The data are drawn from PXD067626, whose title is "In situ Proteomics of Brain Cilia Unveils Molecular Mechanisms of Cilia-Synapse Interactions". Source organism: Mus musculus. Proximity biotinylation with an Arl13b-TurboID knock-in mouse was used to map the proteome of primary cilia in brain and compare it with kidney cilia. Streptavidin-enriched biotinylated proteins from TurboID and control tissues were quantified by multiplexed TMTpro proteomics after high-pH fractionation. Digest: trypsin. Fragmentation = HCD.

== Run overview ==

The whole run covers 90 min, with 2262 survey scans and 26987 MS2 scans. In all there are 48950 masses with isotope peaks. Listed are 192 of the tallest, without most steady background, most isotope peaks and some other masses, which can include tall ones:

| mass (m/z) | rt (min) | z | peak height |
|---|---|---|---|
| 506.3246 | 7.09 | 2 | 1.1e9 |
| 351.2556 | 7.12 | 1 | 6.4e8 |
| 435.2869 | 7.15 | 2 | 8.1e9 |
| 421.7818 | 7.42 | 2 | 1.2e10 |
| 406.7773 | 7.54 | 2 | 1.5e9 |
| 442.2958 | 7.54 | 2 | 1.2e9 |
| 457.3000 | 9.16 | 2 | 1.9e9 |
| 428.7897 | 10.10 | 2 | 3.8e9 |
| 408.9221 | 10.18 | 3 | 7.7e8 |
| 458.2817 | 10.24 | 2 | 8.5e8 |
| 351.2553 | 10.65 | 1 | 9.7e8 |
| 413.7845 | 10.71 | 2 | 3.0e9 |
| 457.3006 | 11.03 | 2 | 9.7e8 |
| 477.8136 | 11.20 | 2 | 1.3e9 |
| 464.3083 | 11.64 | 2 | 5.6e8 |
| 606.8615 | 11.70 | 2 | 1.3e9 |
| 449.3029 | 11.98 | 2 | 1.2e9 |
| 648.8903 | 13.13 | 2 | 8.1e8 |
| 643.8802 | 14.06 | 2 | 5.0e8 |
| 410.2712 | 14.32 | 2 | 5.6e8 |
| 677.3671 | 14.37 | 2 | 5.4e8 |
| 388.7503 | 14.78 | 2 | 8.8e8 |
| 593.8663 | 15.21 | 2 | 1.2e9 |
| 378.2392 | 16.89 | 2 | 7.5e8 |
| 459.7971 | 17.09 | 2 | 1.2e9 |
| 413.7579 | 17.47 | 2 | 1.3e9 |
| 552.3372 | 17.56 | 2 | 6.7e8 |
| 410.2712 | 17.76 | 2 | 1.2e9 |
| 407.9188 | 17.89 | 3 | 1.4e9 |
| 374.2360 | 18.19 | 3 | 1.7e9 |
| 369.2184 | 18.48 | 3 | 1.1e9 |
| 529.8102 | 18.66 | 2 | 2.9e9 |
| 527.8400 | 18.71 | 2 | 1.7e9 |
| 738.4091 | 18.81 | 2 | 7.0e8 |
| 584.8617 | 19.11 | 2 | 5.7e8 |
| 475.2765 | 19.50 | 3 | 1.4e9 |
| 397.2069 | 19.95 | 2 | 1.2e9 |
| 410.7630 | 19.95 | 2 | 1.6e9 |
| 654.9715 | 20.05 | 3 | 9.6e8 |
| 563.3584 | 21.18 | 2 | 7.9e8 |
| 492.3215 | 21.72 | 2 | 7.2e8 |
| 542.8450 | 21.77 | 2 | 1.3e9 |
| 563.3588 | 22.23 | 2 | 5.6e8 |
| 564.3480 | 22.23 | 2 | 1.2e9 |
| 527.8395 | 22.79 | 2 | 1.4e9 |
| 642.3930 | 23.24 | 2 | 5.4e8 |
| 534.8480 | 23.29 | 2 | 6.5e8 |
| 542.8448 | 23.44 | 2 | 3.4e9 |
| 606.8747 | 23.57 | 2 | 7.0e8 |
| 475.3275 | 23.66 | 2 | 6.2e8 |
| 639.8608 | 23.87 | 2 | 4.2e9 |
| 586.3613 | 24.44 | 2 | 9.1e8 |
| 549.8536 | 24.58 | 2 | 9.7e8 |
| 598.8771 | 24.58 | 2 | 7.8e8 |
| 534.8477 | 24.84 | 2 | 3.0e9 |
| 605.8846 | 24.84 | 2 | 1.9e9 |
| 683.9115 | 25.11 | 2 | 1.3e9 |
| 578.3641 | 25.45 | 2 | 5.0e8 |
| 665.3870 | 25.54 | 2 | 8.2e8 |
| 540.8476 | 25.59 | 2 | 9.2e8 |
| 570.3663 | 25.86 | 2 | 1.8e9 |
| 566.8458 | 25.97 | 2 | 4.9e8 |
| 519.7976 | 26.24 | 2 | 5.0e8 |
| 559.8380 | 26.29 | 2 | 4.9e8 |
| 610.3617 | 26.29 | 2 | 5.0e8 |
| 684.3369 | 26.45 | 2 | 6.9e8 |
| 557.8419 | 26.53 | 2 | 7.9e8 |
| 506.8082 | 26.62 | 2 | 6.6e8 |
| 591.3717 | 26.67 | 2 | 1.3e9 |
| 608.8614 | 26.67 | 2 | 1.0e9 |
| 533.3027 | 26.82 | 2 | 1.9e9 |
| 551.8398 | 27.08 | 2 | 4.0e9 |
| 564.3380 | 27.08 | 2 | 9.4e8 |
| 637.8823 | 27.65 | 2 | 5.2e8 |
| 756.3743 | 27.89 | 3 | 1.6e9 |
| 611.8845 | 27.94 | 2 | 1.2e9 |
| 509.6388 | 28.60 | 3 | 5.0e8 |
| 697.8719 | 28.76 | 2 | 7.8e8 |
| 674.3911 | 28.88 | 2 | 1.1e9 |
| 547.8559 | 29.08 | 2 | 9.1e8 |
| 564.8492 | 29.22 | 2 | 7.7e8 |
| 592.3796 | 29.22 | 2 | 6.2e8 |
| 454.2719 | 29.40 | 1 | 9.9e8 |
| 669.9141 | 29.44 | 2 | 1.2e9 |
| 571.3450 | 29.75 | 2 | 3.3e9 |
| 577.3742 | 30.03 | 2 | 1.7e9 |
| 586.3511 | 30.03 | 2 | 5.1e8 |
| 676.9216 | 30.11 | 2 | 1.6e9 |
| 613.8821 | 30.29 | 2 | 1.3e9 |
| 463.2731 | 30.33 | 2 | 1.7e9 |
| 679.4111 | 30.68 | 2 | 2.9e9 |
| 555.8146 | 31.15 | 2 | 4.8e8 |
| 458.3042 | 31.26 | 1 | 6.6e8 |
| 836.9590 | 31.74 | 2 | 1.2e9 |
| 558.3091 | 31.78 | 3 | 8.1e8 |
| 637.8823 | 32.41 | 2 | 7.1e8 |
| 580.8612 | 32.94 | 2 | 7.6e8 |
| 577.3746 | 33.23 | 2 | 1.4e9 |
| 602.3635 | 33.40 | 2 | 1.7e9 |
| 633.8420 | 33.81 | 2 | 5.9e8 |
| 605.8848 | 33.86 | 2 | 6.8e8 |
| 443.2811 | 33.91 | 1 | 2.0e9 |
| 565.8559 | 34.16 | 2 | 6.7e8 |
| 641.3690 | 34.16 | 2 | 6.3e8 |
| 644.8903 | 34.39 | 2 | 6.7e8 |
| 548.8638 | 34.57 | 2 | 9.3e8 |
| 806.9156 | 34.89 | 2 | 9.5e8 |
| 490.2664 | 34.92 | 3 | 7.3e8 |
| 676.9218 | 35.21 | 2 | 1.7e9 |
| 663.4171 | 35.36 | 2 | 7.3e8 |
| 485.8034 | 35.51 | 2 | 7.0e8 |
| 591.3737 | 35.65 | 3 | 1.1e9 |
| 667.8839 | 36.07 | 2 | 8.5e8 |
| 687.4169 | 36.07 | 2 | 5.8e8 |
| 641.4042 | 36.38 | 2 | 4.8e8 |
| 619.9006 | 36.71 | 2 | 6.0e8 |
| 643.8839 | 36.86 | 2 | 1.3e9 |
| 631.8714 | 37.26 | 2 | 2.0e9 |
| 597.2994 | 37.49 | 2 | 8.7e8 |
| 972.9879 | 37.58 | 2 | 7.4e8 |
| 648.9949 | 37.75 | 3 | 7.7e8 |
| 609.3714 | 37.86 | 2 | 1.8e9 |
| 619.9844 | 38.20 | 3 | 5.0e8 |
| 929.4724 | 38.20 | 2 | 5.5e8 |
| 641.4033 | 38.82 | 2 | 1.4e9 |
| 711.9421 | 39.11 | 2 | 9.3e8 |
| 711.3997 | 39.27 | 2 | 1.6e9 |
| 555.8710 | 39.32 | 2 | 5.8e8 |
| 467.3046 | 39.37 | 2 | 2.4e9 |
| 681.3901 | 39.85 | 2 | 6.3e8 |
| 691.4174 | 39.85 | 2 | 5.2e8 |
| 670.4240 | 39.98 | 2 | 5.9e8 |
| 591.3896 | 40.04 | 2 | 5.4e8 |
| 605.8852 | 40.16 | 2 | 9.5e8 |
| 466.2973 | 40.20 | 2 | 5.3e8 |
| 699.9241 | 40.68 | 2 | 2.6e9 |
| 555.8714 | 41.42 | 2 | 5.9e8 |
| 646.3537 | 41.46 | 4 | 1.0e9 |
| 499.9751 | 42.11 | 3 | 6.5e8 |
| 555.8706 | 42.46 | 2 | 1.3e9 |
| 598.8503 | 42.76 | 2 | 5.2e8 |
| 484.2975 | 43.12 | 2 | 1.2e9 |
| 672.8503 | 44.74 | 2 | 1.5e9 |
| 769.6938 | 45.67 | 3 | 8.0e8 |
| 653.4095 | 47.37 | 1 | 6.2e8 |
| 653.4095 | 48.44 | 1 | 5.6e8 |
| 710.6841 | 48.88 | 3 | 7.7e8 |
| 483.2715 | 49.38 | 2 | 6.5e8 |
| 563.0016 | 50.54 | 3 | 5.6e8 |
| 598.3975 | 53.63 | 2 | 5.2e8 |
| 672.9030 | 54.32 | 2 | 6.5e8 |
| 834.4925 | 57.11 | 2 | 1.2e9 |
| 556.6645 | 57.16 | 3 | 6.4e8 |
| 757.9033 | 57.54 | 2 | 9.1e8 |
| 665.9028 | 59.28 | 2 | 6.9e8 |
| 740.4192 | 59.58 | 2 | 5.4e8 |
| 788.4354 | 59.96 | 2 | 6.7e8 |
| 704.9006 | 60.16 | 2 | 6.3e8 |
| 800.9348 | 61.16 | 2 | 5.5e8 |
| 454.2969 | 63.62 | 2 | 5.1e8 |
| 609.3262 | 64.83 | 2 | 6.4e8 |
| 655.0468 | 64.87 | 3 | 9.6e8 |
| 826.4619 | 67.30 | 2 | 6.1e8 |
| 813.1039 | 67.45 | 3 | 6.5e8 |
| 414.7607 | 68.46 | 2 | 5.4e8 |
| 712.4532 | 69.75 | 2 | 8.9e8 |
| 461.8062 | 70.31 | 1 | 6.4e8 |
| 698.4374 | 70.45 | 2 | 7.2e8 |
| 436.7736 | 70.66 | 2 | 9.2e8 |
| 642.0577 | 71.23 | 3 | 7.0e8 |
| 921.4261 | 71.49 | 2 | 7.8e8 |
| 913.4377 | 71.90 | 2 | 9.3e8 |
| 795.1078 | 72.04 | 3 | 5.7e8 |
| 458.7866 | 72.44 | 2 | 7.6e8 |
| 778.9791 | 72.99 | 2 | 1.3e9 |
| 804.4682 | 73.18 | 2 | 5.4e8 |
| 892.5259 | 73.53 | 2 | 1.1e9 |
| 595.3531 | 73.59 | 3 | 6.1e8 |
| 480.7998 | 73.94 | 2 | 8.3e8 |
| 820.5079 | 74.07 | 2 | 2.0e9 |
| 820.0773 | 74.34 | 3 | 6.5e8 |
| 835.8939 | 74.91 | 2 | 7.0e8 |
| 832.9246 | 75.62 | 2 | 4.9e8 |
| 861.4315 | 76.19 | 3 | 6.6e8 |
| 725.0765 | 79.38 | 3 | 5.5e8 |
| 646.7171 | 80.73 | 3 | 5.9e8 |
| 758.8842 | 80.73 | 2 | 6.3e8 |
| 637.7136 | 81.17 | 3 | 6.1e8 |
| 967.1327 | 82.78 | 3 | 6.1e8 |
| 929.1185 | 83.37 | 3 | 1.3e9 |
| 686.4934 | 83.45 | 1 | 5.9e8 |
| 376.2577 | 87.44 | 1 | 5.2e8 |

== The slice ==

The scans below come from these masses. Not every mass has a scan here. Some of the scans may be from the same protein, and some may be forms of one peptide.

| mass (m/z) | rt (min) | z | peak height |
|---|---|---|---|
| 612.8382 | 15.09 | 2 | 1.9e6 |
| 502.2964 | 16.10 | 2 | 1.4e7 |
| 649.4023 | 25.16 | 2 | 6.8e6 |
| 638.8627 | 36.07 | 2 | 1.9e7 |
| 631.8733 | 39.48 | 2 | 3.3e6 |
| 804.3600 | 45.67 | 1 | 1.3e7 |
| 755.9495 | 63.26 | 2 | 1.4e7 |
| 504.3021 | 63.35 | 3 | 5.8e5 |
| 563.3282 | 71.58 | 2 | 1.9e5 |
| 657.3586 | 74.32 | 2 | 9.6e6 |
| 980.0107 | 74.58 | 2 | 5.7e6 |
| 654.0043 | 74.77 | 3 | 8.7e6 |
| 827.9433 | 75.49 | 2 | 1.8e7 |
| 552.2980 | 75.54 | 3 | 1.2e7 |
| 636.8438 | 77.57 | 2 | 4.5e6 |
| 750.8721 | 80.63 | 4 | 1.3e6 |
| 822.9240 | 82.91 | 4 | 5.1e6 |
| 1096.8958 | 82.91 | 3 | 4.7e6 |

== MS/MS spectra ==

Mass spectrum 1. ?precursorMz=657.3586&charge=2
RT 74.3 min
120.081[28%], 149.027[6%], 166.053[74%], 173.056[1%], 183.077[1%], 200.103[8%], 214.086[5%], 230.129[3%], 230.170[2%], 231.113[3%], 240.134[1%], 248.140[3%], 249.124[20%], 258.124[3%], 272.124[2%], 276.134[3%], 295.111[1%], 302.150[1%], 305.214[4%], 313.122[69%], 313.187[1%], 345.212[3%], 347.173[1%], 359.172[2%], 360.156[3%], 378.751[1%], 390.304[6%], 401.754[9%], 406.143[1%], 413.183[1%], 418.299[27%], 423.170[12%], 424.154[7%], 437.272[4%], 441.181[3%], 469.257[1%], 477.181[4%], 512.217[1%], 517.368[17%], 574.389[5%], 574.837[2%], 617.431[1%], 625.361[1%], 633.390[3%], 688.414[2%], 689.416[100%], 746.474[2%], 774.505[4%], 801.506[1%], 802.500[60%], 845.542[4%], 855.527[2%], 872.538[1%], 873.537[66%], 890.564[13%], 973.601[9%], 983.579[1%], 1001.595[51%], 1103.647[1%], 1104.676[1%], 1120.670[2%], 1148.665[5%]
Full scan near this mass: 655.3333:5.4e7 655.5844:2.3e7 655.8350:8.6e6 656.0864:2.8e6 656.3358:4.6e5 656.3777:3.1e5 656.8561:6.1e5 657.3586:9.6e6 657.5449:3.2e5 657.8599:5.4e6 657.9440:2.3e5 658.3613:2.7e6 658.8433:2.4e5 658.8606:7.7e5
Suggested sequence: [TMTpro]-IVGDLAQFM[Oxidation], firm
Fragment ions:
120.081[28%] imm(F), 149.027[6%] ?, 166.053[74%] y1, 173.056[1%] int GD, 183.077[1%] ?, 200.103[8%] int AQ, 214.086[5%] ?, 230.129[3%] ?, 230.170[2%] ?, 231.113[3%] ?, 240.134[1%] ?, 248.140[3%] int QF-CO, 249.124[20%] y2-CH4SO, 258.124[3%] ?, 272.124[2%] int VGD, 276.134[3%] int QF, 295.111[1%] y2-H2O, 302.150[1%] ?, 305.214[4%] tag ion, 313.122[69%] y2, 313.187[1%] int LAQ, 345.212[3%] ?, 347.173[1%] int AQF, 359.172[2%] ?, 360.156[3%] ?, 378.751[1%] ?, 390.304[6%] a1, 401.754[9%] ?, 406.143[1%] ?, 413.183[1%] ?, 418.299[27%] b1, 423.170[12%] y3-H2O, 424.154[7%] y3-NH3, 437.272[4%] ?, 441.181[3%] y3, 469.257[1%] ?, 477.181[4%] ?, 512.217[1%] y4, 517.368[17%] b2, 574.389[5%] b3, 574.837[2%] ?, 617.431[1%] ?, 625.361[1%] prec-CH4SO^2, 633.390[3%] ?, 688.414[2%] ?, 689.416[100%] b4, 746.474[2%] ?, 774.505[4%] a5, 801.506[1%] ?, 802.500[60%] b5, 845.542[4%] a6, 855.527[2%] b6-H2O, 872.538[1%] ?, 873.537[66%] b6, 890.564[13%] ?, 973.601[9%] a7, 983.579[1%] b7-H2O, 1001.595[51%] b7, 1103.647[1%] ?, 1104.676[1%] ?, 1120.670[2%] a8, 1148.665[5%] b8

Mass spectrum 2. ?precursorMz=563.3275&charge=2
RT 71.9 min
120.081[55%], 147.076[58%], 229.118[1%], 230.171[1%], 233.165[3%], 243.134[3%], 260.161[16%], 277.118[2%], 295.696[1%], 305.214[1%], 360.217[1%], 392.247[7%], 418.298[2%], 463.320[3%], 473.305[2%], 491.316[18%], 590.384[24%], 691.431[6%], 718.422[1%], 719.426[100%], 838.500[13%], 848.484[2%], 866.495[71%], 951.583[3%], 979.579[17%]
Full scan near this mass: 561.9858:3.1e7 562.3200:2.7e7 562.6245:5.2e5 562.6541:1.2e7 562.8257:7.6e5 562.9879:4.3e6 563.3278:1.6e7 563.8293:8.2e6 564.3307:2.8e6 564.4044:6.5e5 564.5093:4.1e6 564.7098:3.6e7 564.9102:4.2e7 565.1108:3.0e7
Suggested sequence: [TMTpro]-SVVEFLQ, firm
Fragment ions:
120.081[55%] imm(F), 147.076[58%] y1, 229.118[1%] int VE, 230.171[1%] ?, 233.165[3%] ?, 243.134[3%] y2-NH3, 260.161[16%] y2, 277.118[2%] int EF, 295.696[1%] ?, 305.214[1%] tag ion, 360.217[1%] ?, 392.247[7%] b1, 418.298[2%] ?, 463.320[3%] a2, 473.305[2%] b2-H2O, 491.316[18%] b2, 590.384[24%] b3, 691.431[6%] a4, 718.422[1%] ?, 719.426[100%] b4, 838.500[13%] a5, 848.484[2%] b5-H2O, 866.495[71%] b5, 951.583[3%] a6, 979.579[17%] b6

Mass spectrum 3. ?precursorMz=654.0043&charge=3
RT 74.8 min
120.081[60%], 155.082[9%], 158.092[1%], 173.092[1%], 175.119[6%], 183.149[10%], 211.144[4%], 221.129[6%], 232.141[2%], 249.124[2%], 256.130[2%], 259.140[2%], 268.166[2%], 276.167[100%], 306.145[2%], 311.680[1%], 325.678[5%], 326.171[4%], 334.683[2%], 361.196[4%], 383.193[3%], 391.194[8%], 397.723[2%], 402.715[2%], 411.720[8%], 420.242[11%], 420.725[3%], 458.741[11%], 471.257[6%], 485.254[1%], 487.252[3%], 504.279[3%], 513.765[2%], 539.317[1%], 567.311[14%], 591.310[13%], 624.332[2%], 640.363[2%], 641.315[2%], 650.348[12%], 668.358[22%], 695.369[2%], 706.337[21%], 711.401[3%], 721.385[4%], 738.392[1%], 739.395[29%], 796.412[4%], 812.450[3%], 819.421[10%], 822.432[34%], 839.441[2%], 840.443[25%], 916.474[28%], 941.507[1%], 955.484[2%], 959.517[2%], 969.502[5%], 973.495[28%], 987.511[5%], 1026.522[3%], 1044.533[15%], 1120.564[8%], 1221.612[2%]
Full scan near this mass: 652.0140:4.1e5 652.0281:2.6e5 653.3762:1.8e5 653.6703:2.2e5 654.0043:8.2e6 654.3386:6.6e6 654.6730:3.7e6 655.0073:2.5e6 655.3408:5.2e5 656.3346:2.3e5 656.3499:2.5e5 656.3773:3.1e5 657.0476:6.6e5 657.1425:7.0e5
Suggested sequence: [TMTpro]-DFTATFGPLDSLN[Deamidated]TR, firm
Fragment ions:
120.081[60%] imm(F), 155.082[9%] int GP, 158.092[1%] y1-NH3, 173.092[1%] int TA, 175.119[6%] y1, 183.149[10%] int PL-CO, 211.144[4%] int PL, 221.129[6%] int FT-CO, 232.141[2%] ?, 249.124[2%] int FT, 256.130[2%] ?, 259.140[2%] y2-NH3, 268.166[2%] int GPL, 276.167[100%] y2, 306.145[2%] int TFG, 311.680[1%] ?, 325.678[5%] ?, 326.171[4%] int PLD, 334.683[2%] ?, 361.196[4%] ?, 383.193[3%] int GPLD, 391.194[8%] y3, 397.723[2%] ?, 402.715[2%] ?, 411.720[8%] ?, 420.242[11%] b1, 420.725[3%] ?, 458.741[11%] y8^2, 471.257[6%] ?, 485.254[1%] ?, 487.252[3%] y9^2, 504.279[3%] y4, 513.765[2%] ?, 539.317[1%] a2, 567.311[14%] b2, 591.310[13%] y5, 624.332[2%] ?, 640.363[2%] a3, 641.315[2%] int PLDSLN[Deamidated], 650.348[12%] b3-H2O, 668.358[22%] b3, 695.369[2%] ?, 706.337[21%] y6, 711.401[3%] a4, 721.385[4%] b4-H2O, 738.392[1%] ?, 739.395[29%] b4, 796.412[4%] ?, 812.450[3%] a5, 819.421[10%] y7, 822.432[34%] b5-H2O, 839.441[2%] ?, 840.443[25%] b5, 916.474[28%] y8, 941.507[1%] ?, 955.484[2%] y9-H2O, 959.517[2%] a6, 969.502[5%] b6-H2O, 973.495[28%] y9, 987.511[5%] b6, 1026.522[3%] b7-H2O, 1044.533[15%] b7, 1120.564[8%] y10, 1221.612[2%] y11

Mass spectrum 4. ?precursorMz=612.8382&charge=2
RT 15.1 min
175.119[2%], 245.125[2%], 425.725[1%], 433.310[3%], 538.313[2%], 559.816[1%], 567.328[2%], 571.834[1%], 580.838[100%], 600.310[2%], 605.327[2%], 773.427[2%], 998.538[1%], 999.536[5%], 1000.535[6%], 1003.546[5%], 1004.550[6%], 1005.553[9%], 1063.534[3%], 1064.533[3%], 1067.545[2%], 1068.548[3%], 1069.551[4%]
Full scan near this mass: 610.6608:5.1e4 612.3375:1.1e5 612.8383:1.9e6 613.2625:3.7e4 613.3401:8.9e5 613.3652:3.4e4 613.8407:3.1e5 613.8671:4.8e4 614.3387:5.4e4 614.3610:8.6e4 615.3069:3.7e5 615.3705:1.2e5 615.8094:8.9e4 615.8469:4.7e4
Suggested sequence: [TMTpro]-M[Oxidation]VQNGLSR, fair
Fragment ions:
175.119[2%] y1, 245.125[2%] y2-NH3, 425.725[1%] ?, 433.310[3%] ?, 538.313[2%] ?, 559.816[1%] ?, 567.328[2%] ?, 571.834[1%] ?, 580.838[100%] prec-CH4SO^2, 600.310[2%] ?, 605.327[2%] ?, 773.427[2%] y7, 998.538[1%] ?, 999.536[5%] ?, 1000.535[6%] ?, 1003.546[5%] ?, 1004.550[6%] ?, 1005.553[9%] ?, 1063.534[3%] ?, 1064.533[3%] ?, 1067.545[2%] ?, 1068.548[3%] ?, 1069.551[4%] ?

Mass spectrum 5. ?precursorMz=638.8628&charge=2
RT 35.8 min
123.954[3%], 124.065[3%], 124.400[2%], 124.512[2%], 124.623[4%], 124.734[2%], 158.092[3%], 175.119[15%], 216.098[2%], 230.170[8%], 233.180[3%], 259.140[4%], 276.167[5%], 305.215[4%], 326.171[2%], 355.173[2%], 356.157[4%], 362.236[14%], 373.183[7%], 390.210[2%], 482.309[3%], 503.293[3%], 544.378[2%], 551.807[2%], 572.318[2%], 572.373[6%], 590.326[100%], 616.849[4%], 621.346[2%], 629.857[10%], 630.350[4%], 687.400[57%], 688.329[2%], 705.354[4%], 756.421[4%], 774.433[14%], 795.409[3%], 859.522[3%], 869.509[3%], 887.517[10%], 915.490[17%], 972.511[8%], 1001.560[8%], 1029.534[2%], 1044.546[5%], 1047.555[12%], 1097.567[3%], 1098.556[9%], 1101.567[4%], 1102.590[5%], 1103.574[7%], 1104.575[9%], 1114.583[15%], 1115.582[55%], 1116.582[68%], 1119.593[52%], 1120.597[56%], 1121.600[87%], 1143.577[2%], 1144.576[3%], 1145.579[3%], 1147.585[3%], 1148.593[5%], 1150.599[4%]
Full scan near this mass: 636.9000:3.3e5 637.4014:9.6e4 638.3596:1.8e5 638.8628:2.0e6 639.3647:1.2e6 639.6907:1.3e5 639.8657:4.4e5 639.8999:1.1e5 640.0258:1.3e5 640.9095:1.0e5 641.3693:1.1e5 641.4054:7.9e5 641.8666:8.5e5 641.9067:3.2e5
Suggested sequence: [TMTpro]-GPLDSLNTR, firm
Fragment ions:
123.954[3%] ?, 124.065[3%] ?, 124.400[2%] ?, 124.512[2%] ?, 124.623[4%] ?, 124.734[2%] ?, 158.092[3%] y1-NH3, 175.119[15%] y1, 216.098[2%] ?, 230.170[8%] ?, 233.180[3%] ?, 259.140[4%] y2-NH3, 276.167[5%] y2, 305.215[4%] tag ion, 326.171[2%] int PLD, 355.173[2%] ?, 356.157[4%] ?, 362.236[14%] b1, 373.183[7%] y3-NH3, 390.210[2%] y3, 482.309[3%] ?, 503.293[3%] y4, 544.378[2%] a3, 551.807[2%] ?, 572.318[2%] y5-H2O, 572.373[6%] b3, 590.326[100%] y5, 616.849[4%] ?, 621.346[2%] ?, 629.857[10%] prec-H2O^2, 630.350[4%] prec-NH3^2, 687.400[57%] b4, 688.329[2%] y6-NH3, 705.354[4%] y6, 756.421[4%] b5-H2O, 774.433[14%] b5, 795.409[3%] ?, 859.522[3%] a6, 869.509[3%] b6-H2O, 887.517[10%] b6, 915.490[17%] y8, 972.511[8%] ?, 1001.560[8%] b7, 1029.534[2%] ?, 1044.546[5%] ?, 1047.555[12%] ?, 1097.567[3%] ?, 1098.556[9%] ?, 1101.567[4%] ?, 1102.590[5%] ?, 1103.574[7%] ?, 1104.575[9%] ?, 1114.583[15%] ?, 1115.582[55%] ?, 1116.582[68%] ?, 1119.593[52%] ?, 1120.597[56%] ?, 1121.600[87%] ?, 1143.577[2%] ?, 1144.576[3%] ?, 1145.579[3%] ?, 1147.585[3%] ?, 1148.593[5%] ?, 1150.599[4%] ?

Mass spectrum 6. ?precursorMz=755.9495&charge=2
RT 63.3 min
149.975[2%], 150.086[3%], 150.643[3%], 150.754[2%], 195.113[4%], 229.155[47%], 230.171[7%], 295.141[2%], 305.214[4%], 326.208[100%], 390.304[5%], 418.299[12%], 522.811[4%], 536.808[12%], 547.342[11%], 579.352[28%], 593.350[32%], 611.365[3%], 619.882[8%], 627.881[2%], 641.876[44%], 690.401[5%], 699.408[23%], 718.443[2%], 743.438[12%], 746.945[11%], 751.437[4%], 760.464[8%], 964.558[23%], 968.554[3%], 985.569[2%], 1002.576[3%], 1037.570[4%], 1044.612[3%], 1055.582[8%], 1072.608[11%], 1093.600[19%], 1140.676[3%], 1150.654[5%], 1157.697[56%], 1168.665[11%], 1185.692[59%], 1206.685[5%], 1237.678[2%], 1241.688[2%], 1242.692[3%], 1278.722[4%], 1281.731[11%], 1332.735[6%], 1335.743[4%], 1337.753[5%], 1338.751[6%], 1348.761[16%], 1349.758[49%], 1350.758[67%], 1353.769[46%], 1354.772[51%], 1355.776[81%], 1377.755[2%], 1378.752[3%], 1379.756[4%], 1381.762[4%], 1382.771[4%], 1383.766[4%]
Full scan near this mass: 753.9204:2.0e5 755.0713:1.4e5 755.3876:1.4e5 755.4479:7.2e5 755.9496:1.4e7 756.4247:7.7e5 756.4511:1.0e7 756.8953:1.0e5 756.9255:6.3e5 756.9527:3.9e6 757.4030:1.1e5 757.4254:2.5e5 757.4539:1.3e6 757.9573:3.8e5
Suggested sequence: [TMTpro]-IEGRPGASLPPL, firm
Fragment ions:
149.975[2%] ?, 150.086[3%] ?, 150.643[3%] ?, 150.754[2%] ?, 195.113[4%] int PP, 229.155[47%] y2, 230.171[7%] ?, 295.141[2%] ?, 305.214[4%] tag ion, 326.208[100%] y3, 390.304[5%] a1, 418.299[12%] b1, 522.811[4%] ?, 536.808[12%] b8^2, 547.342[11%] b2, 579.352[28%] y6-H2O, 593.350[32%] b9^2, 611.365[3%] ?, 619.882[8%] ?, 627.881[2%] ?, 641.876[44%] b10^2, 690.401[5%] b11^2, 699.408[23%] ?, 718.443[2%] ?, 743.438[12%] b4-NH3, 746.945[11%] prec-H2O^2, 751.437[4%] y8, 760.464[8%] b4, 964.558[23%] y10, 968.554[3%] b7-NH3, 985.569[2%] b7, 1002.576[3%] ?, 1037.570[4%] ?, 1044.612[3%] a8, 1055.582[8%] b8-NH3, 1072.608[11%] b8, 1093.600[19%] y11, 1140.676[3%] ?, 1150.654[5%] ?, 1157.697[56%] a9, 1168.665[11%] b9-NH3, 1185.692[59%] b9, 1206.685[5%] ?, 1237.678[2%] ?, 1241.688[2%] ?, 1242.692[3%] ?, 1278.722[4%] ?, 1281.731[11%] ?, 1332.735[6%] ?, 1335.743[4%] ?, 1337.753[5%] ?, 1338.751[6%] ?, 1348.761[16%] ?, 1349.758[49%] ?, 1350.758[67%] ?, 1353.769[46%] ?, 1354.772[51%] ?, 1355.776[81%] ?, 1377.755[2%] ?, 1378.752[3%] ?, 1379.756[4%] ?, 1381.762[4%] ?, 1382.771[4%] ?, 1383.766[4%] ?

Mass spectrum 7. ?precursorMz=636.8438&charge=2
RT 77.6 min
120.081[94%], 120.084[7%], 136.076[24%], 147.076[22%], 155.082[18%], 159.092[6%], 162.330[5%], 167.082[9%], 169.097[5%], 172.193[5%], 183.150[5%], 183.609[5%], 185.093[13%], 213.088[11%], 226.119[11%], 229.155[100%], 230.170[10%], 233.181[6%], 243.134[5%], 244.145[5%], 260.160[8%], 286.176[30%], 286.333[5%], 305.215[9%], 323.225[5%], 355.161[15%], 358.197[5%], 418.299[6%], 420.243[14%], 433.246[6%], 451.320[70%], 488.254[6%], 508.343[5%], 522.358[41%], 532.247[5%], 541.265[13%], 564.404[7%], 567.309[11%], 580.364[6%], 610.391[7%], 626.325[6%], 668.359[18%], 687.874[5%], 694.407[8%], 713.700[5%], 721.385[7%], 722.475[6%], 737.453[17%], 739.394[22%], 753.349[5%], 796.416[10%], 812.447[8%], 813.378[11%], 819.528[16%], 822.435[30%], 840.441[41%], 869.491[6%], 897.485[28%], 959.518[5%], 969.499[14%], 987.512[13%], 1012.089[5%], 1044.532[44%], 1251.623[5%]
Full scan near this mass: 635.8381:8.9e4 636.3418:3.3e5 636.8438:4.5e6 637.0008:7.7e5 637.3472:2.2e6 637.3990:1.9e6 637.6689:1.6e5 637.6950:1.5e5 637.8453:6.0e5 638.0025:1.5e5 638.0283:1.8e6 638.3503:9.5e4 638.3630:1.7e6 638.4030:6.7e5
Compared with scan 3, this peptide measures about 687.32 Da lighter. The peaks in common include that scan's b1, b2, b3, b4, b5, b6 and b7. Moved by the same mass: that scan's y8 to 229.16 (y2 here), y9 to 286.18 (y3 here), y10 to 433.25 (y4 here).
Suggested sequence: [TMTpro]-DFTATFGPL, firm
Fragment ions:
120.081[94%] imm(F), 120.084[7%] ?, 136.076[24%] ?, 147.076[22%] ?, 155.082[18%] int GP, 159.092[6%] ?, 162.330[5%] ?, 167.082[9%] ?, 169.097[5%] ?, 172.193[5%] ?, 183.150[5%] ?, 183.609[5%] ?, 185.093[13%] ?, 213.088[11%] ?, 226.119[11%] ?, 229.155[100%] y2, 230.170[10%] ?, 233.181[6%] ?, 243.134[5%] ?, 244.145[5%] ?, 260.160[8%] ?, 286.176[30%] y3, 286.333[5%] ?, 305.215[9%] tag ion, 323.225[5%] ?, 355.161[15%] ?, 358.197[5%] ?, 418.299[6%] ?, 420.243[14%] b1, 433.246[6%] y4, 451.320[70%] ?, 488.254[6%] ?, 508.343[5%] ?, 522.358[41%] ?, 532.247[5%] ?, 541.265[13%] ?, 564.404[7%] ?, 567.309[11%] b2, 580.364[6%] ?, 610.391[7%] ?, 626.325[6%] ?, 668.359[18%] b3, 687.874[5%] ?, 694.407[8%] ?, 713.700[5%] ?, 721.385[7%] b4-H2O, 722.475[6%] ?, 737.453[17%] ?, 739.394[22%] b4, 753.349[5%] ?, 796.416[10%] ?, 812.447[8%] a5, 813.378[11%] ?, 819.528[16%] ?, 822.435[30%] b5-H2O, 840.441[41%] b5, 869.491[6%] ?, 897.485[28%] ?, 959.518[5%] a6, 969.499[14%] b6-H2O, 987.512[13%] b6, 1012.089[5%] ?, 1044.532[44%] b7, 1251.623[5%] ?

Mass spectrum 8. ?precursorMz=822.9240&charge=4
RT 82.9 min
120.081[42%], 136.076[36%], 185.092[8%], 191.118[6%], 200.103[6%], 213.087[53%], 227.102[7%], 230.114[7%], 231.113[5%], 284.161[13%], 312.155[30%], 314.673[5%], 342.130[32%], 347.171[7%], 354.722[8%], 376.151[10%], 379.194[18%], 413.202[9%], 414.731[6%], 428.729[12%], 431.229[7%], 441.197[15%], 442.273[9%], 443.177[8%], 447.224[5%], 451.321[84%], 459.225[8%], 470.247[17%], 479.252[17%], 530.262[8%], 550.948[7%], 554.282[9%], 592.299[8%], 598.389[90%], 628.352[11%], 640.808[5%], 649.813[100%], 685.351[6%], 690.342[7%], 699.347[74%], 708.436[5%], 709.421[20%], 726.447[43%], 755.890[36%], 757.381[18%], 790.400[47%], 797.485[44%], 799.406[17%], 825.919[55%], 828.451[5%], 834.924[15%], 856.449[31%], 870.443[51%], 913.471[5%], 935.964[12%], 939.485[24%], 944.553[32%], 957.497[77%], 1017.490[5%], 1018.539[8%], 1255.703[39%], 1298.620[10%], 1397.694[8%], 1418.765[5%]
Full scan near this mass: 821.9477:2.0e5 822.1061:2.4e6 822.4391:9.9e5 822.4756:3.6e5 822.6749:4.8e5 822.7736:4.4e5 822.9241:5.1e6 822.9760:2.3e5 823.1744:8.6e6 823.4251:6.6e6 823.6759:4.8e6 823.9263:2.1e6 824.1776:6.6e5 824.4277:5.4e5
Suggested sequence: [TMTpro]-HGEEVTPEDVLSAAMYPDVFAQFK[TMTpro], firm
Fragment ions:
120.081[42%] imm(F), 136.076[36%] imm(Y), 185.092[8%] int PD-CO, 191.118[6%] ?, 200.103[6%] int AQ, 213.087[53%] int PD, 227.102[7%] int PE, 230.114[7%] int SAA, 231.113[5%] ?, 284.161[13%] ?, 312.155[30%] int PDV, 314.673[5%] b3^2, 342.130[32%] int PED, 347.171[7%] int FAQ, 354.722[8%] ?, 376.151[10%] int YPD, 379.194[18%] b4^2, 413.202[9%] ?, 414.731[6%] ?, 428.729[12%] b5^2, 431.229[7%] ?, 441.197[15%] int PEDV, 442.273[9%] b1, 443.177[8%] int TPED, 447.224[5%] ?, 451.321[84%] y1, 459.225[8%] int PDVF, 470.247[17%] b6-H2O^2, 479.252[17%] b6^2, 530.262[8%] int PDVFA, 550.948[7%] ?, 554.282[9%] int PEDVL, 592.299[8%] b8^2, 598.389[90%] y2, 628.352[11%] y8^2, 640.808[5%] b9-H2O^2, 649.813[100%] b9^2, 685.351[6%] ?, 690.342[7%] b10-H2O^2, 699.347[74%] b10^2, 708.436[5%] y3-H2O, 709.421[20%] y3-NH3, 726.447[43%] y3, 755.890[36%] b11^2, 757.381[18%] b4, 790.400[47%] b12-H2O^2, 797.485[44%] y4, 799.406[17%] b12^2, 825.919[55%] b13-H2O^2, 828.451[5%] a5, 834.924[15%] b13^2, 856.449[31%] b5, 870.443[51%] b14^2, 913.471[5%] ?, 935.964[12%] b15^2, 939.485[24%] b6-H2O, 944.553[32%] y5, 957.497[77%] b6, 1017.490[5%] b16^2, 1018.539[8%] ?, 1255.703[39%] y8, 1298.620[10%] b9, 1397.694[8%] b10, 1418.765[5%] y9

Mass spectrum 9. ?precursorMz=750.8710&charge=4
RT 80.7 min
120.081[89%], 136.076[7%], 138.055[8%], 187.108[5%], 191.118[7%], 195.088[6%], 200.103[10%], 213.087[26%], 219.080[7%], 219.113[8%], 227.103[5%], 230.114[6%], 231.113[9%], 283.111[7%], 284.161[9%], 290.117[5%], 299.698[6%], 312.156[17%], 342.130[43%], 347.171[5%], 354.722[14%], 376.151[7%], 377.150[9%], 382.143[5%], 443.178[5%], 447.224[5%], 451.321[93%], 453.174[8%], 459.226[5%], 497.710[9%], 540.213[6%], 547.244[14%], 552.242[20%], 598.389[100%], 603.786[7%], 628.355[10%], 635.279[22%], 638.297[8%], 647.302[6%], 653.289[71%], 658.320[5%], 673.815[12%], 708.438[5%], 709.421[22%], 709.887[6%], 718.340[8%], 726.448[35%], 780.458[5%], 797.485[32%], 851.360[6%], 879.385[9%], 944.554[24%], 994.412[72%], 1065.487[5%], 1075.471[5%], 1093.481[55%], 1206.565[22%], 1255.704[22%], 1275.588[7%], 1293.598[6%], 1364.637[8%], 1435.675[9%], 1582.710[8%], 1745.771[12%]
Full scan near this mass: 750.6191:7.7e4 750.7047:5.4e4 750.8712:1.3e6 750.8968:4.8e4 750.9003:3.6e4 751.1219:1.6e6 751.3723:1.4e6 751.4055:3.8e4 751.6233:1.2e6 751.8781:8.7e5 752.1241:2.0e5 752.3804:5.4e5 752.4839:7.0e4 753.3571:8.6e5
Relative to scan 8, the neutral mass is about 288.21 Da lighter. The peaks in common include scan 8's y1, y2, y3, y4, y5, y8 and y8^2.
Suggested sequence: HGEEVTPEDVLSAAM[Oxidation]YPDVFAQFK[TMTpro], firm
Fragment ions:
120.081[89%] imm(F), 136.076[7%] imm(Y), 138.055[8%] ?, 187.108[5%] ?, 191.118[7%] int FA-CO, 195.088[6%] b2, 200.103[10%] int AQ, 213.087[26%] int PD, 219.080[7%] int AM[Oxidation], 219.113[8%] int FA, 227.103[5%] int PE, 230.114[6%] int SAA, 231.113[9%] ?, 283.111[7%] ?, 284.161[9%] ?, 290.117[5%] int AAM[Oxidation], 299.698[6%] y2^2, 312.156[17%] int PDV, 342.130[43%] int PED, 347.171[5%] int FAQ, 354.722[14%] ?, 376.151[7%] int YPD, 377.150[9%] int SAAM[Oxidation], 382.143[5%] int AM[Oxidation]Y, 443.178[5%] int TPED, 447.224[5%] ?, 451.321[93%] y1, 453.174[8%] b4, 459.226[5%] int PDVF, 497.710[9%] b9^2, 540.213[6%] ?, 547.244[14%] b10^2, 552.242[20%] b5, 598.389[100%] y2, 603.786[7%] b11^2, 628.355[10%] y8^2, 635.279[22%] b6-H2O, 638.297[8%] b12-H2O^2, 647.302[6%] b12^2, 653.289[71%] b6, 658.320[5%] int PDVFAQ, 673.815[12%] b13-H2O^2, 708.438[5%] y3-H2O, 709.421[22%] y3-NH3, 709.887[6%] y9^2, 718.340[8%] b14^2, 726.448[35%] y3, 780.458[5%] y4-NH3, 797.485[32%] y4, 851.360[6%] ?, 879.385[9%] b8, 944.554[24%] y5, 994.412[72%] b9, 1065.487[5%] a10, 1075.471[5%] b10-H2O, 1093.481[55%] b10, 1206.565[22%] b11, 1255.704[22%] y8, 1275.588[7%] b23^2, 1293.598[6%] b12, 1364.637[8%] b13, 1435.675[9%] b14, 1582.710[8%] b15, 1745.771[12%] b16

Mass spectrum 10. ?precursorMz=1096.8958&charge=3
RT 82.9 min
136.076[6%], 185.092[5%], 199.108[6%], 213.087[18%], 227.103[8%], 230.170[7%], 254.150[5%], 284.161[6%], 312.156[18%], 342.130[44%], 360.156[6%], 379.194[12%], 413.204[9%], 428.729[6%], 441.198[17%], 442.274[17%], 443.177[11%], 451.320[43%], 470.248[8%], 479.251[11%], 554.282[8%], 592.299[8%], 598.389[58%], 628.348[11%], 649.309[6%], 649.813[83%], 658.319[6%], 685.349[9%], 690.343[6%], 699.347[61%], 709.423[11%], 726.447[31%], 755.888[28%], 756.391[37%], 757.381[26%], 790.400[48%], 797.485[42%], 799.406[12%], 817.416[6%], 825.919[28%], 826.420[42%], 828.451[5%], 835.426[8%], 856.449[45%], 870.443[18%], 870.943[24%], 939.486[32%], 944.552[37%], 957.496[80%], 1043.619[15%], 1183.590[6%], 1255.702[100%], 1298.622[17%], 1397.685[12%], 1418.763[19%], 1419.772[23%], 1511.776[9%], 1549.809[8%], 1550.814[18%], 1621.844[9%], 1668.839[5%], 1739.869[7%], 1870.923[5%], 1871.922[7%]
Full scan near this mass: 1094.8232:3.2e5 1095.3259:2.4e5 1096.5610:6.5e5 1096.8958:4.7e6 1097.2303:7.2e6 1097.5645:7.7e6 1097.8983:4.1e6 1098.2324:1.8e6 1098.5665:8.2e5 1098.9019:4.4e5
Same neutral mass as scan 8, in a different charge state and at about the same time. The peaks in common include scan 8's b14^2, y1, y2, y3, y4, y5, y8 and y9.
Suggested sequence: [TMTpro]-HGEEVTPEDVLSAAMYPDVFAQFK[TMTpro], firm
Fragment ions:
136.076[6%] imm(Y), 185.092[5%] int PD-CO, 199.108[6%] int TP, 213.087[18%] int PD, 227.103[8%] int PE, 230.170[7%] ?, 254.150[5%] ?, 284.161[6%] ?, 312.156[18%] int PDV, 342.130[44%] int PED, 360.156[6%] ?, 379.194[12%] b4^2, 413.204[9%] ?, 428.729[6%] b5^2, 441.198[17%] int PEDV, 442.274[17%] b1, 443.177[11%] int TPED, 451.320[43%] y1, 470.248[8%] b6-H2O^2, 479.251[11%] b6^2, 554.282[8%] int PEDVL, 592.299[8%] b8^2, 598.389[58%] y2, 628.348[11%] ?, 649.309[6%] ?, 649.813[83%] b9^2, 658.319[6%] int PDVFAQ, 685.349[9%] ?, 690.343[6%] b10-H2O^2, 699.347[61%] b10^2, 709.423[11%] y3-NH3, 726.447[31%] y3, 755.888[28%] b11^2, 756.391[37%] b11^2 M+1, 757.381[26%] b4, 790.400[48%] b12-H2O^2, 797.485[42%] y4, 799.406[12%] b12^2, 817.416[6%] ?, 825.919[28%] b13-H2O^2, 826.420[42%] b13-H2O^2 M+1, 828.451[5%] a5, 835.426[8%] ?, 856.449[45%] b5, 870.443[18%] b14^2, 870.943[24%] b14^2 M+1, 939.486[32%] b6-H2O, 944.552[37%] y5, 957.496[80%] b6, 1043.619[15%] y6, 1183.590[6%] b8, 1255.702[100%] y8, 1298.622[17%] b9, 1397.685[12%] b10, 1418.763[19%] y9, 1419.772[23%] y9 M+1, 1511.776[9%] ?, 1549.809[8%] y10, 1550.814[18%] ?, 1621.844[9%] ?, 1668.839[5%] b13, 1739.869[7%] b14, 1870.923[5%] b15, 1871.922[7%] b15 M+1

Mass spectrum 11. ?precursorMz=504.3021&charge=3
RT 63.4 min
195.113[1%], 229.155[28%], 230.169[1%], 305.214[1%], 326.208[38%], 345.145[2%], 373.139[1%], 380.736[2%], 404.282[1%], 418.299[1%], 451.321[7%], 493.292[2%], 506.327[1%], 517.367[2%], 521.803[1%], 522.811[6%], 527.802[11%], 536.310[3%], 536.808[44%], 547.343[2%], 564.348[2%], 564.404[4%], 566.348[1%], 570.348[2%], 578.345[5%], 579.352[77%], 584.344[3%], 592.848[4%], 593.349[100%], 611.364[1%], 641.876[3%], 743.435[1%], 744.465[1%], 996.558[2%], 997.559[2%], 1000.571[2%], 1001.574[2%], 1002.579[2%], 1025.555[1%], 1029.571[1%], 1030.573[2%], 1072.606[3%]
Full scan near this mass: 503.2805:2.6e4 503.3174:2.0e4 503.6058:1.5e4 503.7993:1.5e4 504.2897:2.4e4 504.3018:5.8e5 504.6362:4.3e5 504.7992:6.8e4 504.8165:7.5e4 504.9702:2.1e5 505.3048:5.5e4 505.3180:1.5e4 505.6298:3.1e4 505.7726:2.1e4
Same neutral mass as scan 6, in a different charge state and at about the same time. The peaks in common include scan 6's b1, b2, b8, b8^2, b9^2, b10^2, y2 and y3.
Suggested sequence: [TMTpro]-IEGRPGASLPPL, firm
Fragment ions:
195.113[1%] int PP, 229.155[28%] y2, 230.169[1%] ?, 305.214[1%] tag ion, 326.208[38%] y3, 345.145[2%] ?, 373.139[1%] ?, 380.736[2%] b4^2, 404.282[1%] ?, 418.299[1%] b1, 451.321[7%] ?, 493.292[2%] b7^2, 506.327[1%] ?, 517.367[2%] ?, 521.803[1%] ?, 522.811[6%] ?, 527.802[11%] b8-H2O^2, 536.310[3%] ?, 536.808[44%] b8^2, 547.343[2%] b2, 564.348[2%] ?, 564.404[4%] ?, 566.348[1%] ?, 570.348[2%] ?, 578.345[5%] ?, 579.352[77%] y6-H2O, 584.344[3%] b9-H2O^2, 592.848[4%] ?, 593.349[100%] b9^2, 611.364[1%] ?, 641.876[3%] b10^2, 743.435[1%] b4-NH3, 744.465[1%] ?, 996.558[2%] ?, 997.559[2%] ?, 1000.571[2%] ?, 1001.574[2%] ?, 1002.579[2%] ?, 1025.555[1%] ?, 1029.571[1%] ?, 1030.573[2%] ?, 1072.606[3%] b8

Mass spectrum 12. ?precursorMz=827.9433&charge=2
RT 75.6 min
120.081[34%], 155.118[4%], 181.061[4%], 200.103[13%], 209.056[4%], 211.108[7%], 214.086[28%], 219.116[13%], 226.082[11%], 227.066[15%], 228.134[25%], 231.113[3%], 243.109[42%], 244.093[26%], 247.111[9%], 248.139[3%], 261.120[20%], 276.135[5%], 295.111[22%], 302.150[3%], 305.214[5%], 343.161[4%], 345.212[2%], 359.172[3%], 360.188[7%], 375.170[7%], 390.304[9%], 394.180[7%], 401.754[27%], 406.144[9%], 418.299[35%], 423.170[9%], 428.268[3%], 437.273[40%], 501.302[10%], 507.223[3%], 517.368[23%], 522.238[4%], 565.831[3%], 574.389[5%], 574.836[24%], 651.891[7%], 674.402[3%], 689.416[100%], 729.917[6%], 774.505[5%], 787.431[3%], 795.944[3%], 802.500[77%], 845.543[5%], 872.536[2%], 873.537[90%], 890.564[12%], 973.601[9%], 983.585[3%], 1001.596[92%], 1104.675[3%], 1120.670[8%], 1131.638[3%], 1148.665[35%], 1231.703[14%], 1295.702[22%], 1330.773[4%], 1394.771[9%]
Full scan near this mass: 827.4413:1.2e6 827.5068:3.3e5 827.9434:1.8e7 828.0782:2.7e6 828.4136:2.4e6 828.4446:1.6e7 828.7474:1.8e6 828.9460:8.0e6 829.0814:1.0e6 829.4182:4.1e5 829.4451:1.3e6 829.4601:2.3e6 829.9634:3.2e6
Compared with scan 1, the neutral mass is about 341.17 Da heavier. Shared peaks include scan 1's b1, b2, b3, b4, b5, b6, b7 and b8. Shifted by that mass: scan 1's y1 to 507.22 (y4 here).
Suggested sequence: [TMTpro]-IVGDLAQFM[Oxidation]VQN, firm
Fragment ions:
120.081[34%] imm(F), 155.118[4%] ?, 181.061[4%] ?, 200.103[13%] int AQ, 209.056[4%] ?, 211.108[7%] ?, 214.086[28%] ?, 219.116[13%] int M[Oxidation]V-CO, 226.082[11%] ?, 227.066[15%] ?, 228.134[25%] int VQ, 231.113[3%] ?, 243.109[42%] y2-H2O, 244.093[26%] y2-NH3, 247.111[9%] int M[Oxidation]V, 248.139[3%] int QF-CO, 261.120[20%] y2, 276.135[5%] int QF, 295.111[22%] int FM[Oxidation], 302.150[3%] ?, 305.214[5%] tag ion, 343.161[4%] y3-NH3, 345.212[2%] ?, 359.172[3%] ?, 360.188[7%] y3, 375.170[7%] int M[Oxidation]VQ, 390.304[9%] a1, 394.180[7%] int FM[Oxidation]V, 401.754[27%] ?, 406.144[9%] ?, 418.299[35%] b1, 423.170[9%] int QFM[Oxidation], 428.268[3%] ?, 437.273[40%] ?, 501.302[10%] ?, 507.223[3%] y4, 517.368[23%] b2, 522.238[4%] int QFM[Oxidation]V, 565.831[3%] ?, 574.389[5%] b3, 574.836[24%] ?, 651.891[7%] ?, 674.402[3%] ?, 689.416[100%] b4, 729.917[6%] ?, 774.505[5%] a5, 787.431[3%] ?, 795.944[3%] prec-CH4SO^2, 802.500[77%] b5, 845.543[5%] a6, 872.536[2%] ?, 873.537[90%] b6, 890.564[12%] ?, 973.601[9%] a7, 983.585[3%] b7-H2O, 1001.596[92%] b7, 1104.675[3%] ?, 1120.670[8%] a8, 1131.638[3%] b8-NH3, 1148.665[35%] b8, 1231.703[14%] b9-CH4SO, 1295.702[22%] b9, 1330.773[4%] b10-CH4SO, 1394.771[9%] b10

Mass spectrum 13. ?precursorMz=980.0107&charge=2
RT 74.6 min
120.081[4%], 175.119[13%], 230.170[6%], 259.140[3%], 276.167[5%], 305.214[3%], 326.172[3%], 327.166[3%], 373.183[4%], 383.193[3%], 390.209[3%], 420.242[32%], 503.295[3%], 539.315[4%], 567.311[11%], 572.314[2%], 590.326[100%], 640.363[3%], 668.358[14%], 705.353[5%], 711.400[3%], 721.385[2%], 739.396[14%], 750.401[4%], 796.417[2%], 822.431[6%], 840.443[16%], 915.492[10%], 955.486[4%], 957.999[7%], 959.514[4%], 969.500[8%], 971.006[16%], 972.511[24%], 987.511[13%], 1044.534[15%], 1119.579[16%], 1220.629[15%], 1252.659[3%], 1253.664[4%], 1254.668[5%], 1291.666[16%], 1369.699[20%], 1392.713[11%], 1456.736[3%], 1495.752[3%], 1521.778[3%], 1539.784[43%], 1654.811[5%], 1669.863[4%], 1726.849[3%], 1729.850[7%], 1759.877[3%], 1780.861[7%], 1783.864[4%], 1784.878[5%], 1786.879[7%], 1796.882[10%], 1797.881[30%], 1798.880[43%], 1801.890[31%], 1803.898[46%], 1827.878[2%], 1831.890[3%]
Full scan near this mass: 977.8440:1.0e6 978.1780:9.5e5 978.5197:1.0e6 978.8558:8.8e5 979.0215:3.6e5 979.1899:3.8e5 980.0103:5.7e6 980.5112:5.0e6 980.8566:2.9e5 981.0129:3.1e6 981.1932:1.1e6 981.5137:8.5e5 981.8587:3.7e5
Compared with scan 3, this peptide measures about 0.98 Da lighter. The peaks in common include that scan's b2, b3, b4, b5, b6, b7, y1 and y2. Moved by the same mass: that scan's y3 to 390.21, y4 to 503.30, y5 to 590.33, y6 to 705.35, y8 to 915.49.
Suggested sequence: [TMTpro]-DFTATFGPLDSLNTR, firm
Fragment ions:
120.081[4%] imm(F), 175.119[13%] y1, 230.170[6%] ?, 259.140[3%] y2-NH3, 276.167[5%] y2, 305.214[3%] tag ion, 326.172[3%] int PLD, 327.166[3%] ?, 373.183[4%] y3-NH3, 383.193[3%] int GPLD, 390.209[3%] y3, 420.242[32%] b1, 503.295[3%] y4, 539.315[4%] a2, 567.311[11%] b2, 572.314[2%] y5-H2O, 590.326[100%] y5, 640.363[3%] a3, 668.358[14%] b3, 705.353[5%] y6, 711.400[3%] a4, 721.385[2%] b4-H2O, 739.396[14%] b4, 750.401[4%] ?, 796.417[2%] ?, 822.431[6%] b5-H2O, 840.443[16%] b5, 915.492[10%] y8, 955.486[4%] y9-NH3, 957.999[7%] ?, 959.514[4%] a6, 969.500[8%] b6-H2O, 971.006[16%] prec-H2O^2, 972.511[24%] y9, 987.511[13%] b6, 1044.534[15%] b7, 1119.579[16%] y10, 1220.629[15%] y11, 1252.659[3%] ?, 1253.664[4%] ?, 1254.668[5%] b9, 1291.666[16%] y12, 1369.699[20%] b10, 1392.713[11%] y13, 1456.736[3%] b11, 1495.752[3%] ?, 1521.778[3%] y14-H2O, 1539.784[43%] y14, 1654.811[5%] ?, 1669.863[4%] ?, 1726.849[3%] ?, 1729.850[7%] ?, 1759.877[3%] ?, 1780.861[7%] ?, 1783.864[4%] ?, 1784.878[5%] ?, 1786.879[7%] ?, 1796.882[10%] ?, 1797.881[30%] ?, 1798.880[43%] ?, 1801.890[31%] ?, 1803.898[46%] ?, 1827.878[2%] ?, 1831.890[3%] ?

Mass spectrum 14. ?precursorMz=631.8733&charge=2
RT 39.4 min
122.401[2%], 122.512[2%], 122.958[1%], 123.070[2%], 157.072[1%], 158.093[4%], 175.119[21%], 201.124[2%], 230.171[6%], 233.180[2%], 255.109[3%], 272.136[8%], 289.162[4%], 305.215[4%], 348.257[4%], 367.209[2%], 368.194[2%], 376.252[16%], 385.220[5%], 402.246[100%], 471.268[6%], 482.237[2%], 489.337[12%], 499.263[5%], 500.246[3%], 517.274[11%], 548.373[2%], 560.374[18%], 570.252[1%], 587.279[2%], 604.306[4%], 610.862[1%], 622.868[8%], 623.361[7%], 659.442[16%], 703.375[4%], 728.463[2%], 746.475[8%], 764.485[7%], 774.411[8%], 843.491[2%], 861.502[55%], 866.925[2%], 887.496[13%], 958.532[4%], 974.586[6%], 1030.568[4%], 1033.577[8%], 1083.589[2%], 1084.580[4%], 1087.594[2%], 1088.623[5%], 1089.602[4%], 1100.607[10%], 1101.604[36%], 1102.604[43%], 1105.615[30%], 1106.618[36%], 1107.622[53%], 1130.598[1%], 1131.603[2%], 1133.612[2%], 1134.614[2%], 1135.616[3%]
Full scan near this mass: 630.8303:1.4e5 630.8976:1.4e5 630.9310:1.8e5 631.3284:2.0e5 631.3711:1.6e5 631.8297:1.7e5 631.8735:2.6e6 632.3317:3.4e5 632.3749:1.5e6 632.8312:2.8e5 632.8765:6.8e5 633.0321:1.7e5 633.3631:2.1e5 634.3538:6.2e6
Suggested sequence: [TMTpro]-ALAVSDLNR, firm
Fragment ions:
122.401[2%] ?, 122.512[2%] ?, 122.958[1%] ?, 123.070[2%] ?, 157.072[1%] ?, 158.093[4%] y1-NH3, 175.119[21%] y1, 201.124[2%] ?, 230.171[6%] ?, 233.180[2%] ?, 255.109[3%] ?, 272.136[8%] y2-NH3, 289.162[4%] y2, 305.215[4%] tag ion, 348.257[4%] a1, 367.209[2%] ?, 368.194[2%] ?, 376.252[16%] b1, 385.220[5%] y3-NH3, 402.246[100%] y3, 471.268[6%] ?, 482.237[2%] ?, 489.337[12%] b2, 499.263[5%] y4-H2O, 500.246[3%] y4-NH3, 517.274[11%] y4, 548.373[2%] ?, 560.374[18%] b3, 570.252[1%] ?, 587.279[2%] y5-NH3, 604.306[4%] y5, 610.862[1%] ?, 622.868[8%] prec-H2O^2, 623.361[7%] prec-NH3^2, 659.442[16%] b4, 703.375[4%] y6, 728.463[2%] b5-H2O, 746.475[8%] b5, 764.485[7%] ?, 774.411[8%] y7, 843.491[2%] b6-H2O, 861.502[55%] b6, 866.925[2%] ?, 887.496[13%] y8, 958.532[4%] ?, 974.586[6%] b7, 1030.568[4%] ?, 1033.577[8%] ?, 1083.589[2%] ?, 1084.580[4%] ?, 1087.594[2%] ?, 1088.623[5%] b8, 1089.602[4%] ?, 1100.607[10%] ?, 1101.604[36%] ?, 1102.604[43%] ?, 1105.615[30%] ?, 1106.618[36%] ?, 1107.622[53%] ?, 1130.598[1%] ?, 1131.603[2%] ?, 1133.612[2%] ?, 1134.614[2%] ?, 1135.616[3%] ?

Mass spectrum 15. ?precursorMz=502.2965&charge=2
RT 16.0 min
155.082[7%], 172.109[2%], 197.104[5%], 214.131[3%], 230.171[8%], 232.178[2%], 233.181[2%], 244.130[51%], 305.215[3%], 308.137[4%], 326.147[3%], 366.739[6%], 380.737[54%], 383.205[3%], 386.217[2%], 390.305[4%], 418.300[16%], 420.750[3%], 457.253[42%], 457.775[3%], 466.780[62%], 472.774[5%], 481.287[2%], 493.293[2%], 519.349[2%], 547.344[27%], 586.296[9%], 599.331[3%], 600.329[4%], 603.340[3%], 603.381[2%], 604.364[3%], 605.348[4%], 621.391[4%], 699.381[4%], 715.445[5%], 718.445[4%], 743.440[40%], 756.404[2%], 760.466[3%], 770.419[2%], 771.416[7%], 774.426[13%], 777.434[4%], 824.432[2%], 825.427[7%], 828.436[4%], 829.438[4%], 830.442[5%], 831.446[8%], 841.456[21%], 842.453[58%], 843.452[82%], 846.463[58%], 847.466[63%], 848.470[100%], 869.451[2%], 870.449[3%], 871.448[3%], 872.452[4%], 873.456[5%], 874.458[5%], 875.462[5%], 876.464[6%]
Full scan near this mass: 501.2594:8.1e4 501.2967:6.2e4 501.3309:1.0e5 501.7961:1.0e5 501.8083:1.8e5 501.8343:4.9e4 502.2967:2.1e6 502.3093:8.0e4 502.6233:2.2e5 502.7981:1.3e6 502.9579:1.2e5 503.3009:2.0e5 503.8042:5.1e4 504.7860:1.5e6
Against scan 6, the neutral mass is about 507.31 Da lighter. Shared peaks include scan 6's b1, b2 and b4. Moved by the same mass: scan 6's y8 to 244.13 (y3 here), y10 to 457.25 (y5 here), y11 to 586.30 (y6 here).
Suggested sequence: [TMTpro]-IEGRPGA, good
Fragment ions:
155.082[7%] ?, 172.109[2%] ?, 197.104[5%] ?, 214.131[3%] ?, 230.171[8%] ?, 232.178[2%] ?, 233.181[2%] ?, 244.130[51%] y3, 305.215[3%] tag ion, 308.137[4%] ?, 326.147[3%] ?, 366.739[6%] ?, 380.737[54%] b4^2, 383.205[3%] y4-NH3, 386.217[2%] ?, 390.305[4%] a1, 418.300[16%] b1, 420.750[3%] b5-NH3^2, 457.253[42%] y5, 457.775[3%] b6^2, 466.780[62%] ?, 472.774[5%] ?, 481.287[2%] ?, 493.293[2%] prec-H2O^2, 519.349[2%] a2, 547.344[27%] b2, 586.296[9%] y6, 599.331[3%] ?, 600.329[4%] ?, 603.340[3%] ?, 603.381[2%] ?, 604.364[3%] b3, 605.348[4%] ?, 621.391[4%] ?, 699.381[4%] ?, 715.445[5%] ?, 718.445[4%] ?, 743.440[40%] b4-NH3, 756.404[2%] ?, 760.466[3%] b4, 770.419[2%] ?, 771.416[7%] ?, 774.426[13%] ?, 777.434[4%] ?, 824.432[2%] ?, 825.427[7%] ?, 828.436[4%] ?, 829.438[4%] ?, 830.442[5%] ?, 831.446[8%] ?, 841.456[21%] ?, 842.453[58%] ?, 843.452[82%] ?, 846.463[58%] ?, 847.466[63%] ?, 848.470[100%] ?, 869.451[2%] ?, 870.449[3%] ?, 871.448[3%] ?, 872.452[4%] ?, 873.456[5%] ?, 874.458[5%] ?, 875.462[5%] ?, 876.464[6%] ?

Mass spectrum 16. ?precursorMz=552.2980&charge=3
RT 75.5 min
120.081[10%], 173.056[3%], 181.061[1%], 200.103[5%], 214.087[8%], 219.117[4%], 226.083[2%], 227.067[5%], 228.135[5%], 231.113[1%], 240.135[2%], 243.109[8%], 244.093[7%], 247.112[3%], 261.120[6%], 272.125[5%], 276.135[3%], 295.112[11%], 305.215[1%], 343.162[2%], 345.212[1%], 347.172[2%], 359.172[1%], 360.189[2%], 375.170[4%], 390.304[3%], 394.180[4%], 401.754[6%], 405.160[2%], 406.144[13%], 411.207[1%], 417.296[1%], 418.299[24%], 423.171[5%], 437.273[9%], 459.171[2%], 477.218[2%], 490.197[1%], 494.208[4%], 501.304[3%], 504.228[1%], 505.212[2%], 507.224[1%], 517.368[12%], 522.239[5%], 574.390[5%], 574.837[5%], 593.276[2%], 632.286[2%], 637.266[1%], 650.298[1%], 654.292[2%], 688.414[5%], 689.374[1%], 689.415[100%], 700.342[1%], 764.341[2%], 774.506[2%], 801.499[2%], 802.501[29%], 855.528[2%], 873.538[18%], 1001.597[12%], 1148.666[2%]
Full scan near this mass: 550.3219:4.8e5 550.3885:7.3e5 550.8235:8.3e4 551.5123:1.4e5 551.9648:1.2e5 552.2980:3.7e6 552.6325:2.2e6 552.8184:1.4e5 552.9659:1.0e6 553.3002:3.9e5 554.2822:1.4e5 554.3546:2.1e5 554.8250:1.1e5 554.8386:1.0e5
The same neutral mass as scan 12, in a different charge state and at about the same time. The peaks in common include that scan's b4, b5, b6, b7, b8, y2, y3 and y4.
Suggested sequence: [TMTpro]-IVGDLAQFM[Oxidation]VQN, firm
Fragment ions:
120.081[10%] imm(F), 173.056[3%] int GD, 181.061[1%] ?, 200.103[5%] int AQ, 214.087[8%] ?, 219.117[4%] int M[Oxidation]V-CO, 226.083[2%] ?, 227.067[5%] ?, 228.135[5%] int VQ, 231.113[1%] ?, 240.135[2%] ?, 243.109[8%] y2-H2O, 244.093[7%] y2-NH3, 247.112[3%] int M[Oxidation]V, 261.120[6%] y2, 272.125[5%] int VGD, 276.135[3%] int QF, 295.112[11%] int FM[Oxidation], 305.215[1%] tag ion, 343.162[2%] y3-NH3, 345.212[1%] ?, 347.172[2%] int AQF, 359.172[1%] ?, 360.189[2%] y3, 375.170[4%] int M[Oxidation]VQ, 390.304[3%] a1, 394.180[4%] int FM[Oxidation]V, 401.754[6%] ?, 405.160[2%] ?, 406.144[13%] ?, 411.207[1%] ?, 417.296[1%] ?, 418.299[24%] b1, 423.171[5%] int QFM[Oxidation], 437.273[9%] ?, 459.171[2%] ?, 477.218[2%] ?, 490.197[1%] y4-NH3, 494.208[4%] int AQFM[Oxidation], 501.304[3%] ?, 504.228[1%] ?, 505.212[2%] ?, 507.224[1%] y4, 517.368[12%] b2, 522.239[5%] int QFM[Oxidation]V, 574.390[5%] b3, 574.837[5%] ?, 593.276[2%] ?, 632.286[2%] ?, 637.266[1%] y5-NH3, 650.298[1%] ?, 654.292[2%] y5, 688.414[5%] ?, 689.374[1%] ?, 689.415[100%] b4, 700.342[1%] ?, 764.341[2%] ?, 774.506[2%] a5, 801.499[2%] ?, 802.501[29%] b5, 855.528[2%] b6-H2O, 873.538[18%] b6, 1001.597[12%] b7, 1148.666[2%] b8

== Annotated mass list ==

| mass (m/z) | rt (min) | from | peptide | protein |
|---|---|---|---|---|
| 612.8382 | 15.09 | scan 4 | [TMTpro]-M[Oxidation]VQNGLSR (uncertain) | Pc, if the peptide is right |
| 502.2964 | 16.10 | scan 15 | [TMTpro]-IEGRPGA | Pc |
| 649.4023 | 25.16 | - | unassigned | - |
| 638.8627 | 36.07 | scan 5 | [TMTpro]-GPLDSLNTR | Pc |
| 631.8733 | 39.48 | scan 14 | [TMTpro]-ALAVSDLNR | Pc |
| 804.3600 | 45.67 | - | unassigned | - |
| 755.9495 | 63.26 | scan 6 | [TMTpro]-IEGRPGASLPPL | Pc |
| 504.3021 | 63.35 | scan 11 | [TMTpro]-IEGRPGASLPPL | Pc |
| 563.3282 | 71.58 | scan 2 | [TMTpro]-SVVEFLQ | Pc |
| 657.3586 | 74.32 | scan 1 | [TMTpro]-IVGDLAQFM[Oxidation] | Pc |
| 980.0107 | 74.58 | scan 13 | [TMTpro]-DFTATFGPLDSLNTR | Pc |
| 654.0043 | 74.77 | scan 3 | [TMTpro]-DFTATFGPLDSLN[Deamidated]TR | Pc |
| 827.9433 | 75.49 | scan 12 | [TMTpro]-IVGDLAQFM[Oxidation]VQN | Pc |
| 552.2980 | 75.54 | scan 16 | [TMTpro]-IVGDLAQFM[Oxidation]VQN | Pc |
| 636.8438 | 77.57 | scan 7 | [TMTpro]-DFTATFGPL | Pc |
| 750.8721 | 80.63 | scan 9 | HGEEVTPEDVLSAAM[Oxidation]YPDVFAQFK[TMTpro] | Pc |
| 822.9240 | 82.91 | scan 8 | [TMTpro]-HGEEVTPEDVLSAAMYPDVFAQFK[TMTpro] | Pc |
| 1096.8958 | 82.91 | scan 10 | [TMTpro]-HGEEVTPEDVLSAAMYPDVFAQFK[TMTpro] | Pc |

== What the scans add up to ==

- Scans 1, 2, 3, 5, 6, 7, 8, 9, 10, 11, 12, 13, 14, 15 and 16: 10 peptides of Pyruvate carboxylase, mitochondrial (Pc, Q05920). These scans cover residues 913-924, 943-949, 974-985, 998-1036 and 1062-1070 of its 1178 residues. Scan 4 may belong here too.